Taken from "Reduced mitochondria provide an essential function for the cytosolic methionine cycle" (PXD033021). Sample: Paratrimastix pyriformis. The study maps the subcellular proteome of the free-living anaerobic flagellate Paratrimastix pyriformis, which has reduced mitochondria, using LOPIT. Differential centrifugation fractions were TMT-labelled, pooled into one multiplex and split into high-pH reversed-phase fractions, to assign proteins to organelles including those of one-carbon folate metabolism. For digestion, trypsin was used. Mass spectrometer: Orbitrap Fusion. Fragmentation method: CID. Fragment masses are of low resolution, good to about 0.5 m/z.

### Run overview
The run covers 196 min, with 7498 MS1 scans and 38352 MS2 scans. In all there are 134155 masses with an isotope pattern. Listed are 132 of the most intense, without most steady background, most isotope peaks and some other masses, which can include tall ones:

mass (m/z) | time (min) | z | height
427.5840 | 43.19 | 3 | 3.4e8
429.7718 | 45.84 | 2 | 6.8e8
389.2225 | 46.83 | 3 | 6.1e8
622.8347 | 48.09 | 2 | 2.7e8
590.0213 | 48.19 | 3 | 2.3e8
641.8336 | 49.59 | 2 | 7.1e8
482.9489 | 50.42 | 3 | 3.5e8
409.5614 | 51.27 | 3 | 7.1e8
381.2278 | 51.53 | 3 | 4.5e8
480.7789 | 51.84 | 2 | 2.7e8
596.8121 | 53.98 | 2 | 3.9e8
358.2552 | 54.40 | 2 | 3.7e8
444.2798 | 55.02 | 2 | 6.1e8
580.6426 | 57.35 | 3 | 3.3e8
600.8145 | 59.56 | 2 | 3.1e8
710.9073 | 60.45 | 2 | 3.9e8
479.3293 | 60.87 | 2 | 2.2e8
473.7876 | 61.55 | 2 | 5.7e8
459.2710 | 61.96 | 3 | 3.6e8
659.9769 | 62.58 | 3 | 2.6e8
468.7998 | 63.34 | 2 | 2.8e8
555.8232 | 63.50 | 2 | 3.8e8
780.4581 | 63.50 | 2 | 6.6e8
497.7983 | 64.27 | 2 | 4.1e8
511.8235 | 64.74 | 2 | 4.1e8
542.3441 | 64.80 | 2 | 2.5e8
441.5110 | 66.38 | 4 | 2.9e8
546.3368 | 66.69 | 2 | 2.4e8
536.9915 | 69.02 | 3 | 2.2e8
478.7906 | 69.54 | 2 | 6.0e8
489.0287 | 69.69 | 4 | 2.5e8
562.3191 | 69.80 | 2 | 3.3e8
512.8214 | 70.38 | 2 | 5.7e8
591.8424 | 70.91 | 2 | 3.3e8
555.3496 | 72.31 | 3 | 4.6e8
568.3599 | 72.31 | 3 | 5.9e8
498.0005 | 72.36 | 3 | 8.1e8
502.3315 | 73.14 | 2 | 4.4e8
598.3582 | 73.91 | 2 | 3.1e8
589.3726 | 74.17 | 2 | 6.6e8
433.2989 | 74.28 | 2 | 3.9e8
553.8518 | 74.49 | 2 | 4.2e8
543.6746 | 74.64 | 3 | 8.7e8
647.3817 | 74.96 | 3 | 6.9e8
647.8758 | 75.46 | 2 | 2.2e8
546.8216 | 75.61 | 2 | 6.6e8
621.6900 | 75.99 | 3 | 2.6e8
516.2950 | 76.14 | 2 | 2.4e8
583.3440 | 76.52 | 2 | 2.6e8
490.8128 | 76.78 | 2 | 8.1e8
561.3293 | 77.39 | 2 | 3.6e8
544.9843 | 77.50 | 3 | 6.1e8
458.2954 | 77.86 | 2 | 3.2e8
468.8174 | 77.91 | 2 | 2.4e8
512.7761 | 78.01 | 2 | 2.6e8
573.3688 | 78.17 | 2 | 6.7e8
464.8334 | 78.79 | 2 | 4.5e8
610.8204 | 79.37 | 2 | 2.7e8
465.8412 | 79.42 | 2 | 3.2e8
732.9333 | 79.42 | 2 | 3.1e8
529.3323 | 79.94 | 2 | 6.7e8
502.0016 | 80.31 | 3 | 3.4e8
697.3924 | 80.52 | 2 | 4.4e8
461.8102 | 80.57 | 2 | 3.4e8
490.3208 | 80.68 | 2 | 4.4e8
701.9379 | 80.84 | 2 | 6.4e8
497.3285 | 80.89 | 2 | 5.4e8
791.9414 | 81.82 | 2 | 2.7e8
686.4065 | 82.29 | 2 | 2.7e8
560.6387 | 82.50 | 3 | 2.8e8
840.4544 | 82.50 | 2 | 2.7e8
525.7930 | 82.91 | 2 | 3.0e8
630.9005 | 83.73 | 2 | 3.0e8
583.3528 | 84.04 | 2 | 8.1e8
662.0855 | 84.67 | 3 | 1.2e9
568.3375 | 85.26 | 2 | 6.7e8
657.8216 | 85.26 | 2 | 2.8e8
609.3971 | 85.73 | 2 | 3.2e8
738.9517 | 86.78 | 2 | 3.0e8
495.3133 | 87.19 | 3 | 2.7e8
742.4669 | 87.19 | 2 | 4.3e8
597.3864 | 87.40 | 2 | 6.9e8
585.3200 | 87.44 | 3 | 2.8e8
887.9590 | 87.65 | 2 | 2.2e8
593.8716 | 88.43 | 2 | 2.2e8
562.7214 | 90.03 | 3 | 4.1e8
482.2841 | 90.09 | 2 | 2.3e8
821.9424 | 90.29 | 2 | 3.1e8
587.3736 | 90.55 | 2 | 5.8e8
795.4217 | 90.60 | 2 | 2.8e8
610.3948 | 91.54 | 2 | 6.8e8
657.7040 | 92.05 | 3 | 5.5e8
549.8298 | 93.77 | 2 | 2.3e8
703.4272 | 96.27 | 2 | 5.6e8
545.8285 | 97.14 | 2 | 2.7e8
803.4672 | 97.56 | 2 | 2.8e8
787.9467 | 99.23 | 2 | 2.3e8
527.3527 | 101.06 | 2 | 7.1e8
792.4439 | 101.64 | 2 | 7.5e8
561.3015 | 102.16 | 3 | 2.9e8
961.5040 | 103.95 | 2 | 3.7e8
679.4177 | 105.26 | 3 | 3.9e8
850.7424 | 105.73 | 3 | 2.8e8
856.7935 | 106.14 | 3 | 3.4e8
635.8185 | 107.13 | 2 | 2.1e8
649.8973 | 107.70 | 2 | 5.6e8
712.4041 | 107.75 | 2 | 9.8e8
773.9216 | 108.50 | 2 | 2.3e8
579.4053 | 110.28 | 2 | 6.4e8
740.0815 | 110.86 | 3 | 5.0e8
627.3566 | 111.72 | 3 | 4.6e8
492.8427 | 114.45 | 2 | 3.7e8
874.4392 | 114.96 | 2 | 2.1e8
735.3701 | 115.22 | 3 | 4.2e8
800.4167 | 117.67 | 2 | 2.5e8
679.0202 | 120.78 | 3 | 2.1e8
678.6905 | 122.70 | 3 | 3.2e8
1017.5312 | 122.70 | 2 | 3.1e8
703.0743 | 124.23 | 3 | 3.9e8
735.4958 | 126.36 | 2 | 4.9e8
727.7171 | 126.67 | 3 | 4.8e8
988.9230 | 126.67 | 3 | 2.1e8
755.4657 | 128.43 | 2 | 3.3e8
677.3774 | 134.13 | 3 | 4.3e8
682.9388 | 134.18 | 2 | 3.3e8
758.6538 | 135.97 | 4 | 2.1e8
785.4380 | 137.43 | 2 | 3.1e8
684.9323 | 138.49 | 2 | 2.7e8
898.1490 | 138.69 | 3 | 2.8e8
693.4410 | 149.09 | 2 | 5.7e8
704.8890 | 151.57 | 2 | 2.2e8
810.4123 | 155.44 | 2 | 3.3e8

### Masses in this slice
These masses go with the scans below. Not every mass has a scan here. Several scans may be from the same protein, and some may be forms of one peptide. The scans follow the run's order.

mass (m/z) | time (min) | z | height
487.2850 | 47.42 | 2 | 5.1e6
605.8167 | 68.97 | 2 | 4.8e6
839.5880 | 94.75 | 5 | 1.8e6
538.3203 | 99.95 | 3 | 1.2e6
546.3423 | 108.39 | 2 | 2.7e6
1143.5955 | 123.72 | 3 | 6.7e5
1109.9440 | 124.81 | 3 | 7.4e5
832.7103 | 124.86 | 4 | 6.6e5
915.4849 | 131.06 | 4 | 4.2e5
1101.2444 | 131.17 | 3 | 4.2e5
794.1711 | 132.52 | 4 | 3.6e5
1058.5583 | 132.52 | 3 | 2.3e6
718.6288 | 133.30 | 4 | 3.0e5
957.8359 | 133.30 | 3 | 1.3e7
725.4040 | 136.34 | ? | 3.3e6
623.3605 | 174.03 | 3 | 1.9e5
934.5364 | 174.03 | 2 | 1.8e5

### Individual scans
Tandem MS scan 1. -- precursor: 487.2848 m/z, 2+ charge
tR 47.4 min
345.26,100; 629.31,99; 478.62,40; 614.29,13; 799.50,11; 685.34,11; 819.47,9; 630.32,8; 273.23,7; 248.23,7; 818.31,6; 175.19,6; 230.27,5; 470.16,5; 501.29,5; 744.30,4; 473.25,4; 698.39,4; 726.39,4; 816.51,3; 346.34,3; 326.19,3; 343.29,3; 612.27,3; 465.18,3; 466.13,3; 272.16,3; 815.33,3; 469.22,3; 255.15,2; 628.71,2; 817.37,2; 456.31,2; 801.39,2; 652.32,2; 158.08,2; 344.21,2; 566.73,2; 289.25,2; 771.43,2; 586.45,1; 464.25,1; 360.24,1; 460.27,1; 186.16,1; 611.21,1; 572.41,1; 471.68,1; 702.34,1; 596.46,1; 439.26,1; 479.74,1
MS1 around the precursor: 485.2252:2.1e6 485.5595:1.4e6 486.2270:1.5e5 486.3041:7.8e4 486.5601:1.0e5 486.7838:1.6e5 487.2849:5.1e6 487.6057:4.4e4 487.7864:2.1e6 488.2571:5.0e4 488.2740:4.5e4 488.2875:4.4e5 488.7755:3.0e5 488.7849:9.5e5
Ion assignments:
175.19 y1 +R
629.31 y6
345.26 b1 +[TMT6plex]-D
501.29 b3 +GV
614.29 b4 +I
685.34 b5 +A
799.50 b6 +N
272.16 y2-17
612.27 y6-17
478.62 precursor-18(2+)
630.32 y6 M+1
Likeliest peptide: [TMT6plex]-DGVIANR
Probability correct: 0.99

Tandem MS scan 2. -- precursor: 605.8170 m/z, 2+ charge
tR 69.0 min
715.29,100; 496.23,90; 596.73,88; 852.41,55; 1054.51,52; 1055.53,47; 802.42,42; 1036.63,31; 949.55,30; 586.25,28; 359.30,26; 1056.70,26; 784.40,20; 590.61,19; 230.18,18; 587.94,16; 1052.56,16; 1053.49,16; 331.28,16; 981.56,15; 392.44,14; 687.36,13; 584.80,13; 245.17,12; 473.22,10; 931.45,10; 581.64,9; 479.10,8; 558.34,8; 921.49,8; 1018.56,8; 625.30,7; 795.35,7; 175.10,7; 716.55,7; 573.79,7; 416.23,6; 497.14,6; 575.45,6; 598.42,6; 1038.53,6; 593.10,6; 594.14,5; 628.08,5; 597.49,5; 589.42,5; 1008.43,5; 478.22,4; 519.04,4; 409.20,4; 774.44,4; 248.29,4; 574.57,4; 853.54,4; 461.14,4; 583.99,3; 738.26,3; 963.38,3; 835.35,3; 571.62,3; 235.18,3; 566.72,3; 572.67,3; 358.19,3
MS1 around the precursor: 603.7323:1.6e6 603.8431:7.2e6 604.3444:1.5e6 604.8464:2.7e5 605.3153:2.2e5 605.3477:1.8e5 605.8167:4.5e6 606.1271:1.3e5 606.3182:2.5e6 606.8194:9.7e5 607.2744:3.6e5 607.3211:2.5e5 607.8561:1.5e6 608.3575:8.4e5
Ion assignments:
175.10 y1 +R
409.20 y3 +FS
496.23 y4 +S
625.30 y5 +E
738.26 y6 +L
795.35 y7 +G
852.41 y8 +G
359.30 b1 +[TMT6plex]-E
416.23 b2 +G
473.22 b3 +G
586.25 b4 +L
715.29 b5 +E
802.42 b6 +S
949.55 b7 +F
1036.63 b8 +S
245.17 y2-17
478.22 y4-18
479.10 y4-17
835.35 y8-17
784.40 b6-18
931.45 b7-18
1018.56 b8-18
331.28 a1
558.34 a4
687.36 a5
774.44 a6
921.49 a7
596.73 precursor-18(2+)
497.14 y4 M+1
853.54 y8 M+1
Likeliest peptide: [TMT6plex]-EGGLESFSR
Probability correct: 0.99

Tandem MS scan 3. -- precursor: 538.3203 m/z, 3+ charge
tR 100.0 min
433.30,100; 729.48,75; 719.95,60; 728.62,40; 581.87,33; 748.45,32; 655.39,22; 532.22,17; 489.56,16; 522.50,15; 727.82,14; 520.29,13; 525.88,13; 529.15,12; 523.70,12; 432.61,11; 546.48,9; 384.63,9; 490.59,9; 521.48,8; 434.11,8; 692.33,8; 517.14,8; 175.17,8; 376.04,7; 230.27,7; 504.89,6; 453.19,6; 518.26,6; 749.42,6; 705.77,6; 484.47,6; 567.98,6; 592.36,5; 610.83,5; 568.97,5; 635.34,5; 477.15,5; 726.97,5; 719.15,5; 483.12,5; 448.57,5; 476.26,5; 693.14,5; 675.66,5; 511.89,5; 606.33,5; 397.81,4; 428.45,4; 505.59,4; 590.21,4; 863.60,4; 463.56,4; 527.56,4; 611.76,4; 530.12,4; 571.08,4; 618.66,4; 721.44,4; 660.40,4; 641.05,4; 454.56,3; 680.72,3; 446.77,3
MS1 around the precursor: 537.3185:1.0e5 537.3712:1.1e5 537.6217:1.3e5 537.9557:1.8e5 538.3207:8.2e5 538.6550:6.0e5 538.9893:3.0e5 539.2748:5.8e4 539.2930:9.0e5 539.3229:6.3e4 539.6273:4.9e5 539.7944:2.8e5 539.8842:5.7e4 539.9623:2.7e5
Ion assignments:
175.17 y1 +R
522.50 y4 +AFE
635.34 y5 +L
748.45 y6 +L
863.60 y7 +D
432.61 y7(2+)
433.30 b3(2+) +[TMT6plex]-YK[TMT6plex]D
546.48 b5(2+) +LL
581.87 b6(2+) +A
655.39 b7(2+) +F
719.95 b8(2+) +E
749.42 y6 M+1
Likeliest peptide: [TMT6plex]-YK[TMT6plex]DLLAFER
Probability correct: 0.99

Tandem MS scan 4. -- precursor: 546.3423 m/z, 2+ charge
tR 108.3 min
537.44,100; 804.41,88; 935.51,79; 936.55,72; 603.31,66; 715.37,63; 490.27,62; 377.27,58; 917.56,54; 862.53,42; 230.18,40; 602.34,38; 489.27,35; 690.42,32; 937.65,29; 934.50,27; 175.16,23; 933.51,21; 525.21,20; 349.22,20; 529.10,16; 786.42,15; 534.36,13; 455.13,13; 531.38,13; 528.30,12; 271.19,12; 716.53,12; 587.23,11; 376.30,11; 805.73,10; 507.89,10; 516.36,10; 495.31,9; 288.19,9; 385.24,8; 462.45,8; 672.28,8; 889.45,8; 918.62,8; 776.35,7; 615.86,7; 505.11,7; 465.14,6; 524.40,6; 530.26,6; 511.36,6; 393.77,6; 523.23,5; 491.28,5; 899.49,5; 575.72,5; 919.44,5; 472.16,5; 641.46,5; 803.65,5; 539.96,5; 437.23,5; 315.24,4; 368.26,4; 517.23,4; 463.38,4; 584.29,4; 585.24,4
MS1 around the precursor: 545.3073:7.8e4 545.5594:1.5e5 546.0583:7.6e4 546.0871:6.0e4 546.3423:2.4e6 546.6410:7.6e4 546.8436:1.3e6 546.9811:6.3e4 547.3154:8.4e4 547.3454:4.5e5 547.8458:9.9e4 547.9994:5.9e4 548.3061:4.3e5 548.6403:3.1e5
Ion assignments:
175.16 y1 +R
288.19 y2 +L
489.27 y4 +SN
602.34 y5 +L
715.37 y6 +L
377.27 b1 +[TMT6plex]-F
490.27 b2 +L
603.31 b3 +L
690.42 b4 +S
804.41 b5 +N
917.56 b6 +L
271.19 y2-17
385.24 y3-17
584.29 y5-18
786.42 b5-18
899.49 b6-18
349.22 a1
462.45 a2
537.44 precursor-18(2+)
491.28 b2 M+1
716.53 y6 M+1
918.62 b6 M+1
Likeliest peptide: [TMT6plex]-FLLSNLR
Probability correct: 0.85
Other contenders: something unlisted, probability 0.15

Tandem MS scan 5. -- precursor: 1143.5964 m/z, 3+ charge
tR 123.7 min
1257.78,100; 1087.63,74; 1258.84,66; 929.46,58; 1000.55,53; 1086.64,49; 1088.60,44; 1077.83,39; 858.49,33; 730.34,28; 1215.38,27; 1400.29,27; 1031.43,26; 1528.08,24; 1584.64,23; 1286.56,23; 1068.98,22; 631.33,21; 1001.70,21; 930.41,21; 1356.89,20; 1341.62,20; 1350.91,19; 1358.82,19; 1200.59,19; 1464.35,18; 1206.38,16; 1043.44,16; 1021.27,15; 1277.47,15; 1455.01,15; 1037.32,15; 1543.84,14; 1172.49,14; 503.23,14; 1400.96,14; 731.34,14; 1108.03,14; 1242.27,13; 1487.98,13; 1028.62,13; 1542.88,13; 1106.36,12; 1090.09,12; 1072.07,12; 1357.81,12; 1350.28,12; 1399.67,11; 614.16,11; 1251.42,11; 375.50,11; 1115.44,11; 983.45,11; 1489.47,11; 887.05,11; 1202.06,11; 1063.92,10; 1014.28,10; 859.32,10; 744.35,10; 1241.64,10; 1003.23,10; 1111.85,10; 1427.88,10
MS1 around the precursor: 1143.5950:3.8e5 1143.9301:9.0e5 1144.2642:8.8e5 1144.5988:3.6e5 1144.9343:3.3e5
Ion assignments:
503.23 y4
631.33 y5 +Q
730.34 y6 +V
858.49 y7 +Q
929.46 y8 +A
1000.55 y9 +A
1087.63 y10 +S
1200.59 y11 +L
1257.78 y12 +G
1356.89 y13 +V
1427.88 y14 +A
1542.88 y15 +D
1031.43 b7
1358.82 b10 +ITI
744.35 b11(2+) +E
1037.32 b17(2+)
1086.64 b18(2+) +V
1115.44 b19(2+) +G
1215.38 b21(2+) +LS
1286.56 b23(2+) +AA
1350.28 b24(2+) +Q
1399.67 b25(2+) +V
1528.08 b27(2+) +QQ
1584.64 b28(2+) +I
983.45 y9-17
1077.83 b18-18(2+)
1241.64 b22-18(2+)
731.34 y6 M+1
859.32 y7 M+1
930.41 y8 M+1
1088.60 y10 M+1
1258.84 y12 M+1
1357.81 y13 M+1
1543.84 y15 M+1
Likeliest peptide: SENVK[TMT6plex]DEITIEGNDIDAVGLSAAQVQQISR
Probability correct: 0.99

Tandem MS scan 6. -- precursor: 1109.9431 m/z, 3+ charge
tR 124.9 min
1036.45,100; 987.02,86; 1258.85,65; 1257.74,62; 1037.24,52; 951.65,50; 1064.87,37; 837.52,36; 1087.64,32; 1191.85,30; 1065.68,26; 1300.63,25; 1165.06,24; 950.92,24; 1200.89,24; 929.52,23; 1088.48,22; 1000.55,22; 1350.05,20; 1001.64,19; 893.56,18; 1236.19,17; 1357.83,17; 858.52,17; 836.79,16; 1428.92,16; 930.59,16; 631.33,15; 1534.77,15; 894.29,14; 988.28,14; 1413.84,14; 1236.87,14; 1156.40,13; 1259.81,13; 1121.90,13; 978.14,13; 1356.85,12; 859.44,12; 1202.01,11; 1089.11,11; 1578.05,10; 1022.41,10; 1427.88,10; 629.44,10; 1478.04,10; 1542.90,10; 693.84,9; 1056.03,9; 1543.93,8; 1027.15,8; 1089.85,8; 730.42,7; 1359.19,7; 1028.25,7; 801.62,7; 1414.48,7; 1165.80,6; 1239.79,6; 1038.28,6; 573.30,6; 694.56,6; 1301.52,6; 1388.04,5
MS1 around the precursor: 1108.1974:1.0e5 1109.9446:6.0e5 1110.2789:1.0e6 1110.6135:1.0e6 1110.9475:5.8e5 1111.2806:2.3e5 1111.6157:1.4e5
Against scan 5, the neutral mass is about 100.96 Da lighter. Shared peaks include that scan's y7, y8, y9, y10, y12, y13, y14 and y15. Shifted by that mass, divided by the ion's charge: that scan's b17(2+) to 987.02 (b14(2+) here), b19(2+) to 1064.87 (b16(2+) here), b21(2+) to 1165.06 (b18(2+) here).
Ion assignments:
631.33 y5
730.42 y6 +V
858.52 y7 +Q
929.52 y8 +A
1000.55 y9 +A
1087.64 y10 +S
1257.74 y12 +GL
1356.85 y13 +V
1427.88 y14 +A
1542.90 y15 +D
801.62 b3 +[TMT6plex]-VK[TMT6plex]D
893.56 b12(2+)
950.92 b13(2+) +D
987.02 b14(2+) +A
1064.87 b16(2+) +VG
1165.06 b18(2+) +LS
629.44 b7(2+) or y12(2+)
1036.45 b15(2+) or y20(2+)
859.44 y7 M+1
1088.48 y10 M+1
1543.93 y15 M+1
Likeliest peptide: [TMT6plex]-VK[TMT6plex]DEITIEGNDIDAVGLSAAQVQQISR
Probability correct: 0.99

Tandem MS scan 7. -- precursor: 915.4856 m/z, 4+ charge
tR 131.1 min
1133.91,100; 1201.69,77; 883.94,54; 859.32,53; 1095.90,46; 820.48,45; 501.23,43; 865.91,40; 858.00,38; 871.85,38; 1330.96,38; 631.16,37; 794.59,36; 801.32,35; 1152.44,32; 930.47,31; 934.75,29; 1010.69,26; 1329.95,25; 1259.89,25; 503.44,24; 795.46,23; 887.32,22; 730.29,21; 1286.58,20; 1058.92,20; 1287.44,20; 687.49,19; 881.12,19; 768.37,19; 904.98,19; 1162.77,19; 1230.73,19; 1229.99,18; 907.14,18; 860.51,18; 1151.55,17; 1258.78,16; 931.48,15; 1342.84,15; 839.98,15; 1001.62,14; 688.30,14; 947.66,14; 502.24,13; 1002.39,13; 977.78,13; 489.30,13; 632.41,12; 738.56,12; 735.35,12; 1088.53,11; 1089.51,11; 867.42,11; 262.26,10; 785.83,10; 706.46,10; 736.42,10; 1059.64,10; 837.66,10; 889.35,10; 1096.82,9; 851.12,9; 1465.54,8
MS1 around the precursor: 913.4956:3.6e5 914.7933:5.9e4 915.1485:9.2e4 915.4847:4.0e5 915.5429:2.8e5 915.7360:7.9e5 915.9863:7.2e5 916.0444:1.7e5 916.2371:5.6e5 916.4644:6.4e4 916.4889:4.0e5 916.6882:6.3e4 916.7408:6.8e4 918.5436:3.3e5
Compared with scan 5, the neutral mass is about 230.15 Da heavier. Shared peaks include that scan's y4, y5 and y6. Moved by the same mass, divided by the ion's charge: scan 5's b24(2+) to 1465.54, y7 to 1088.53 (y10 here).
Ion assignments:
262.26 y2 +SR
503.44 y4 +QI
631.16 y5 +Q
730.29 y6 +V
859.32 y7 +Q[Deamidated]
930.47 y8 +A
1001.62 y9 +A
501.23 y9(2+)
1088.53 y10 +S
1201.69 y11 +L
1258.78 y12 +G
687.49 b8(2+)
794.59 b10(2+) +TI
887.32 b12(2+) +EG
1058.92 b15(2+) +NDI
1151.55 b17(2+) +DA
1229.99 b19(2+) +VG
1286.58 b20(2+) +L
1329.95 b21(2+) +S
1465.54 b24(2+) +AAQ[Deamidated]
860.51 y7 M+1
931.48 y8 M+1
Likeliest peptide: [TMT6plex]-SENVK[TMT6plex]DEITIEGNDIDAVGLSAAQ[Deamidated]VQQISR
Probability correct: 0.65
Other contenders: [TMT6plex]-SENVK[TMT6plex]DEITIEGNDIDAVGLSAAQVQ[Deamidated]QISR, probability 0.25; [TMT6plex]-SENVK[TMT6plex]DEITIEGNDIDAVGLSAAQVQQ[Deamidated]ISR, probability 0.05

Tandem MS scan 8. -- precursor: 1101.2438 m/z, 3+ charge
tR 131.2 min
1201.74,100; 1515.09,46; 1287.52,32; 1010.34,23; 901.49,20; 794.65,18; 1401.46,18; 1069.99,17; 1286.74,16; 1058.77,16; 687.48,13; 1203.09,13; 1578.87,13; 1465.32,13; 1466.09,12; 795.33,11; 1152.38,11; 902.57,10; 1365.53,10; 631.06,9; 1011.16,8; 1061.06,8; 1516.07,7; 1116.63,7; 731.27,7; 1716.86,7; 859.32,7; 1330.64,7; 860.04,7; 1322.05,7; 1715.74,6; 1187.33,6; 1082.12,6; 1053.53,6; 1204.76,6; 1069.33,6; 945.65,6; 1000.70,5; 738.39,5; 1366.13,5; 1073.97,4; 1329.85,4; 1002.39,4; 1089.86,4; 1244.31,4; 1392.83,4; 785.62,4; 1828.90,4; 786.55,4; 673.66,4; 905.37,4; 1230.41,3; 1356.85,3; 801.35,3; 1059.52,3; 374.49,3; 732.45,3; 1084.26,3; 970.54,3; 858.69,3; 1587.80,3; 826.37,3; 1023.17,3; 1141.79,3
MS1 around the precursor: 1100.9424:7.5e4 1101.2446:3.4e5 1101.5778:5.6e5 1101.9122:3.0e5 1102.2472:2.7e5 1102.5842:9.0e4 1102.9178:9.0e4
Ion assignments:
731.27 y7
901.49 y9 +GL
1000.70 y10 +V
1322.05 y23(2+)
631.06 b7(2+)
687.48 b8(2+) +I
1587.80 b10 +TI
794.65 b10(2+)
1058.77 b15(2+)
1329.85 b21(2+)
1365.53 b22(2+) +A
826.37 y8-18
1053.53 y11-18
732.45 y7 M+1
902.57 y9 M+1
Likeliest peptide: [TMT6plex]-SENVK[TMT6plex]DEITIEGNDIDAVGLSAAQVQQ
Probability correct: 0.99

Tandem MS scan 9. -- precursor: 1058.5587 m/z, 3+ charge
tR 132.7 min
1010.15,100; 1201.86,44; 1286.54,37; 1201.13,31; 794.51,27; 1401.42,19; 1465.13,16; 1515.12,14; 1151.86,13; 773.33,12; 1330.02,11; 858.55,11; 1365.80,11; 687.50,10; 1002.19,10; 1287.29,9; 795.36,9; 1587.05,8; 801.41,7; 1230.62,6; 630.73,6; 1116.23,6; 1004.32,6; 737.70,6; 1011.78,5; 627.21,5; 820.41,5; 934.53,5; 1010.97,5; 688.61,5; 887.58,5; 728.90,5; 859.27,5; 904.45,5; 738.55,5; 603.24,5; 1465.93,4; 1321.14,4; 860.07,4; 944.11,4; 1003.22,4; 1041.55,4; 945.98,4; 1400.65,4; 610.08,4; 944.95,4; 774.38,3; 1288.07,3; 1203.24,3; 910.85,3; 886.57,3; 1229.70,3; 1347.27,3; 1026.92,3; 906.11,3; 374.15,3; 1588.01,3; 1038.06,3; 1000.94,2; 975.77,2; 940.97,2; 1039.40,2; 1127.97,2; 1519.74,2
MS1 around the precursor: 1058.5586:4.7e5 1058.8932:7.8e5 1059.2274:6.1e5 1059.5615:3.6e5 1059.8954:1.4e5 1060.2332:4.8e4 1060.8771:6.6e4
Against scan 8, this peptide measures about 128.06 Da lighter. Shared peaks include scan 8's b7(2+), b8(2+), b10(2+) and b21(2+). Moved by the same mass: that scan's y7 to 603.24 (y6 here), y9 to 773.33 (y8 here).
Ion assignments:
374.15 y3 +QVQ
603.24 y6 +SAA
773.33 y8 +GL
1286.54 y13
630.73 b7(2+)
687.50 b8(2+) +I
794.51 b10(2+) +TI
887.58 b12(2+) +EG
1002.19 b14(2+) +ND
1116.23 b16(2+) +ID
1151.86 b17(2+) +A
1201.13 b18(2+) +V
1229.70 b19(2+) +G
1330.02 b21(2+) +LS
1465.13 b24(2+) +AAQ
1041.55 y11-17
774.38 y8 M+1
Likeliest peptide: [TMT6plex]-SENVK[TMT6plex]DEITIEGNDIDAVGLSAAQVQ
Probability correct: 0.99

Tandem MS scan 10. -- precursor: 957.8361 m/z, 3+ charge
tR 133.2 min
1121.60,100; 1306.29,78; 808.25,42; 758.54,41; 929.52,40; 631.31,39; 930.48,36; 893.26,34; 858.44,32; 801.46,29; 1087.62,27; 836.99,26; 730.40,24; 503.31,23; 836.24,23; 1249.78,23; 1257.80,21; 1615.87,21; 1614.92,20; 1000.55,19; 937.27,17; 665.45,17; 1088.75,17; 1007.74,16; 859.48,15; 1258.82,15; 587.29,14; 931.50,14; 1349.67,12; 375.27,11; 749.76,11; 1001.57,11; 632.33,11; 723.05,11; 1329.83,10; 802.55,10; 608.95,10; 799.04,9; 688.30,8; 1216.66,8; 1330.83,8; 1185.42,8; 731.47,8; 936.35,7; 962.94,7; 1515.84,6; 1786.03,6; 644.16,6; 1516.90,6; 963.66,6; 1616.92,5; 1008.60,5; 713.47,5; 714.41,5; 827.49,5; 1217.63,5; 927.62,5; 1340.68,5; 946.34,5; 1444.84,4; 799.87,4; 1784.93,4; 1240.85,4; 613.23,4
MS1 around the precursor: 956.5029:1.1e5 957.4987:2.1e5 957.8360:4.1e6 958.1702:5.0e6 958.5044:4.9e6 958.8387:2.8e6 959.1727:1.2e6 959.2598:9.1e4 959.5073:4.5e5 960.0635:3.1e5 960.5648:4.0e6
Compared with scan 6, this peptide measures about 456.32 Da lighter. Recurring here: scan 6's y5, y6, y7, y8, y9, y10 and y12. Moved by the same mass, divided by the ion's charge: scan 6's b12(2+) to 665.45 (b10(2+) here), b13(2+) to 723.05 (b11(2+) here), b14(2+) to 758.54 (b12(2+) here), b16(2+) to 836.24 (b14(2+) here).
Ion assignments:
375.27 y3 +ISR
503.31 y4 +Q
631.31 y5 +Q
730.40 y6 +V
858.44 y7 +Q
929.52 y8 +A
1000.55 y9 +A
1087.62 y10 +S
1257.80 y12 +GL
587.29 b3 +[TMT6plex]-DEI
688.30 b4 +T
801.46 b5 +I
1216.66 b9
608.95 b9(2+)
665.45 b10(2+) +I
1444.84 b11 +D
723.05 b11(2+)
1515.84 b12 +A
758.54 b12(2+)
1614.92 b13 +V
808.25 b13(2+)
836.24 b14(2+) +G
1784.93 b15 +L
893.26 b15(2+)
936.35 b16(2+) +S
1007.74 b18(2+) +AA
1349.67 b24(2+)
713.47 y6-17
799.04 b13-18(2+)
827.49 b14-18(2+)
927.62 b16-18(2+)
632.33 y5 M+1
731.47 y6 M+1
802.55 b5 M+1
859.48 y7 M+1
1001.57 y9 M+1
1088.75 y10 M+1
1217.63 b9 M+1
1258.82 y12 M+1
1516.90 b12 M+1
1615.87 b13 M+1
1786.03 b15 M+1
Likeliest peptide: [TMT6plex]-DEITIEGNDIDAVGLSAAQVQQISR
Probability correct: 0.99

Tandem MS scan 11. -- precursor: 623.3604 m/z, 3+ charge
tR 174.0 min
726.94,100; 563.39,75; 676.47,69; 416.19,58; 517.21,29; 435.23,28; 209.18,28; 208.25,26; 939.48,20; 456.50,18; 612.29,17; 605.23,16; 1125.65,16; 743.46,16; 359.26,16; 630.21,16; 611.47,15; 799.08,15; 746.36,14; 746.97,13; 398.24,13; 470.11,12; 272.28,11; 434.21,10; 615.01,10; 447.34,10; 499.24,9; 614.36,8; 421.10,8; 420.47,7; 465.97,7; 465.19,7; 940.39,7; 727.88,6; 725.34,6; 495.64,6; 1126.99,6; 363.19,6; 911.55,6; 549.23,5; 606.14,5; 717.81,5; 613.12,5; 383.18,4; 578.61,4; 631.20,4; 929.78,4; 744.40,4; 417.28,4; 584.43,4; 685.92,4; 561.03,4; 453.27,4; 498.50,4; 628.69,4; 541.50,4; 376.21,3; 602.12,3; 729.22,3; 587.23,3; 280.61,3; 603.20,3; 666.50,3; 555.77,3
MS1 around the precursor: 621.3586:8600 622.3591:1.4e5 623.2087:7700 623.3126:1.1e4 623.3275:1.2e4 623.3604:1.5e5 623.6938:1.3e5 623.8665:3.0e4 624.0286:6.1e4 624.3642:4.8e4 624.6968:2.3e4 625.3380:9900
Ion assignments:
272.28 y2 +PR
359.26 y3 +S
416.19 y4 +G
517.21 y5 +T
465.19 y8(2+) +WLL
939.48 b6
676.47 b9(2+) +WLL
726.94 b10(2+) +T
799.08 b12(2+) +GS
398.24 y4-18
499.24 y5-18
456.50 y8-18(2+)
746.36 b11-18(2+)
563.39 y10(2+) or b7(2+)
743.46 y7 or b4
1125.65 y10 or b7
417.28 y4 M+1
940.39 b6 M+1
Likeliest peptide: [TMT6plex]-LWVDPVWLLTGSPR
Probability correct: 0.99

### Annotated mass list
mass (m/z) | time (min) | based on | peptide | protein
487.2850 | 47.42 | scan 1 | [TMT6plex]-DGVIANR | 60S ribosomal protein L9 (A0ABQ8UD58)
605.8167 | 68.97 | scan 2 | [TMT6plex]-EGGLESFSR | 1,4-alpha-glucan branching enzyme (A0ABQ8UQU5)
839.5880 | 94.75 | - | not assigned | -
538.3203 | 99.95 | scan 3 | [TMT6plex]-YK[TMT6plex]DLLAFER | 1,4-alpha-glucan branching enzyme (A0ABQ8UQU5)
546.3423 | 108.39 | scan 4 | [TMT6plex]-FLLSNLR | 1,4-alpha-glucan branching enzyme (A0ABQ8UQU5)
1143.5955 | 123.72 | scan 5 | SENVK[TMT6plex]DEITIEGNDIDAVGLSAAQVQQISR | 60S ribosomal protein L9 (A0ABQ8UD58)
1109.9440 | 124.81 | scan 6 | [TMT6plex]-VK[TMT6plex]DEITIEGNDIDAVGLSAAQVQQISR | 60S ribosomal protein L9 (A0ABQ8UD58)
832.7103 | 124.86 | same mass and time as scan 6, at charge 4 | [TMT6plex]-VK[TMT6plex]DEITIEGNDIDAVGLSAAQVQQISR | 60S ribosomal protein L9 (A0ABQ8UD58)
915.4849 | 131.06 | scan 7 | [TMT6plex]-SENVK[TMT6plex]DEITIEGNDIDAVGLSAAQ[Deamidated]VQQISR (site uncertain) | 60S ribosomal protein L9 (A0ABQ8UD58)
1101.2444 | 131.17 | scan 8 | [TMT6plex]-SENVK[TMT6plex]DEITIEGNDIDAVGLSAAQVQQ | 60S ribosomal protein L9 (A0ABQ8UD58)
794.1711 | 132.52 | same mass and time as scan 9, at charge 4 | [TMT6plex]-SENVK[TMT6plex]DEITIEGNDIDAVGLSAAQVQ | 60S ribosomal protein L9 (A0ABQ8UD58)
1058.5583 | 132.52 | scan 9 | [TMT6plex]-SENVK[TMT6plex]DEITIEGNDIDAVGLSAAQVQ | 60S ribosomal protein L9 (A0ABQ8UD58)
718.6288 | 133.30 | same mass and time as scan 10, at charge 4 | [TMT6plex]-DEITIEGNDIDAVGLSAAQVQQISR | 60S ribosomal protein L9 (A0ABQ8UD58)
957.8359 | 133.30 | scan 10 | [TMT6plex]-DEITIEGNDIDAVGLSAAQVQQISR | 60S ribosomal protein L9 (A0ABQ8UD58)
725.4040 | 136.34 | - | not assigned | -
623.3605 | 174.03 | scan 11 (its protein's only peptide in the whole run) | [TMT6plex]-LWVDPVWLLTGSPR | F-box domain-containing protein (A0ABQ8UN40) (rests on one peptide)
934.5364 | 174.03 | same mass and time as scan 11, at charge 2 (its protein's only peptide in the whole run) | [TMT6plex]-LWVDPVWLLTGSPR | F-box domain-containing protein (A0ABQ8UN40) (rests on one peptide)

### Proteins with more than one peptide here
- Scans 1, 5, 6, 7, 8, 9 and 10: 6 peptides of 60S ribosomal protein L9 (PAPYR_7380, A0ABQ8UD58). These scans cover residues 127-163 of its 187 residues.
- Scans 2, 3 and 4: 3 peptides of 1,4-alpha-glucan branching enzyme (PAPYR_4113, A0ABQ8UQU5). These scans cover residues 83-91, 356-362 and 596-604 of its 3527 residues.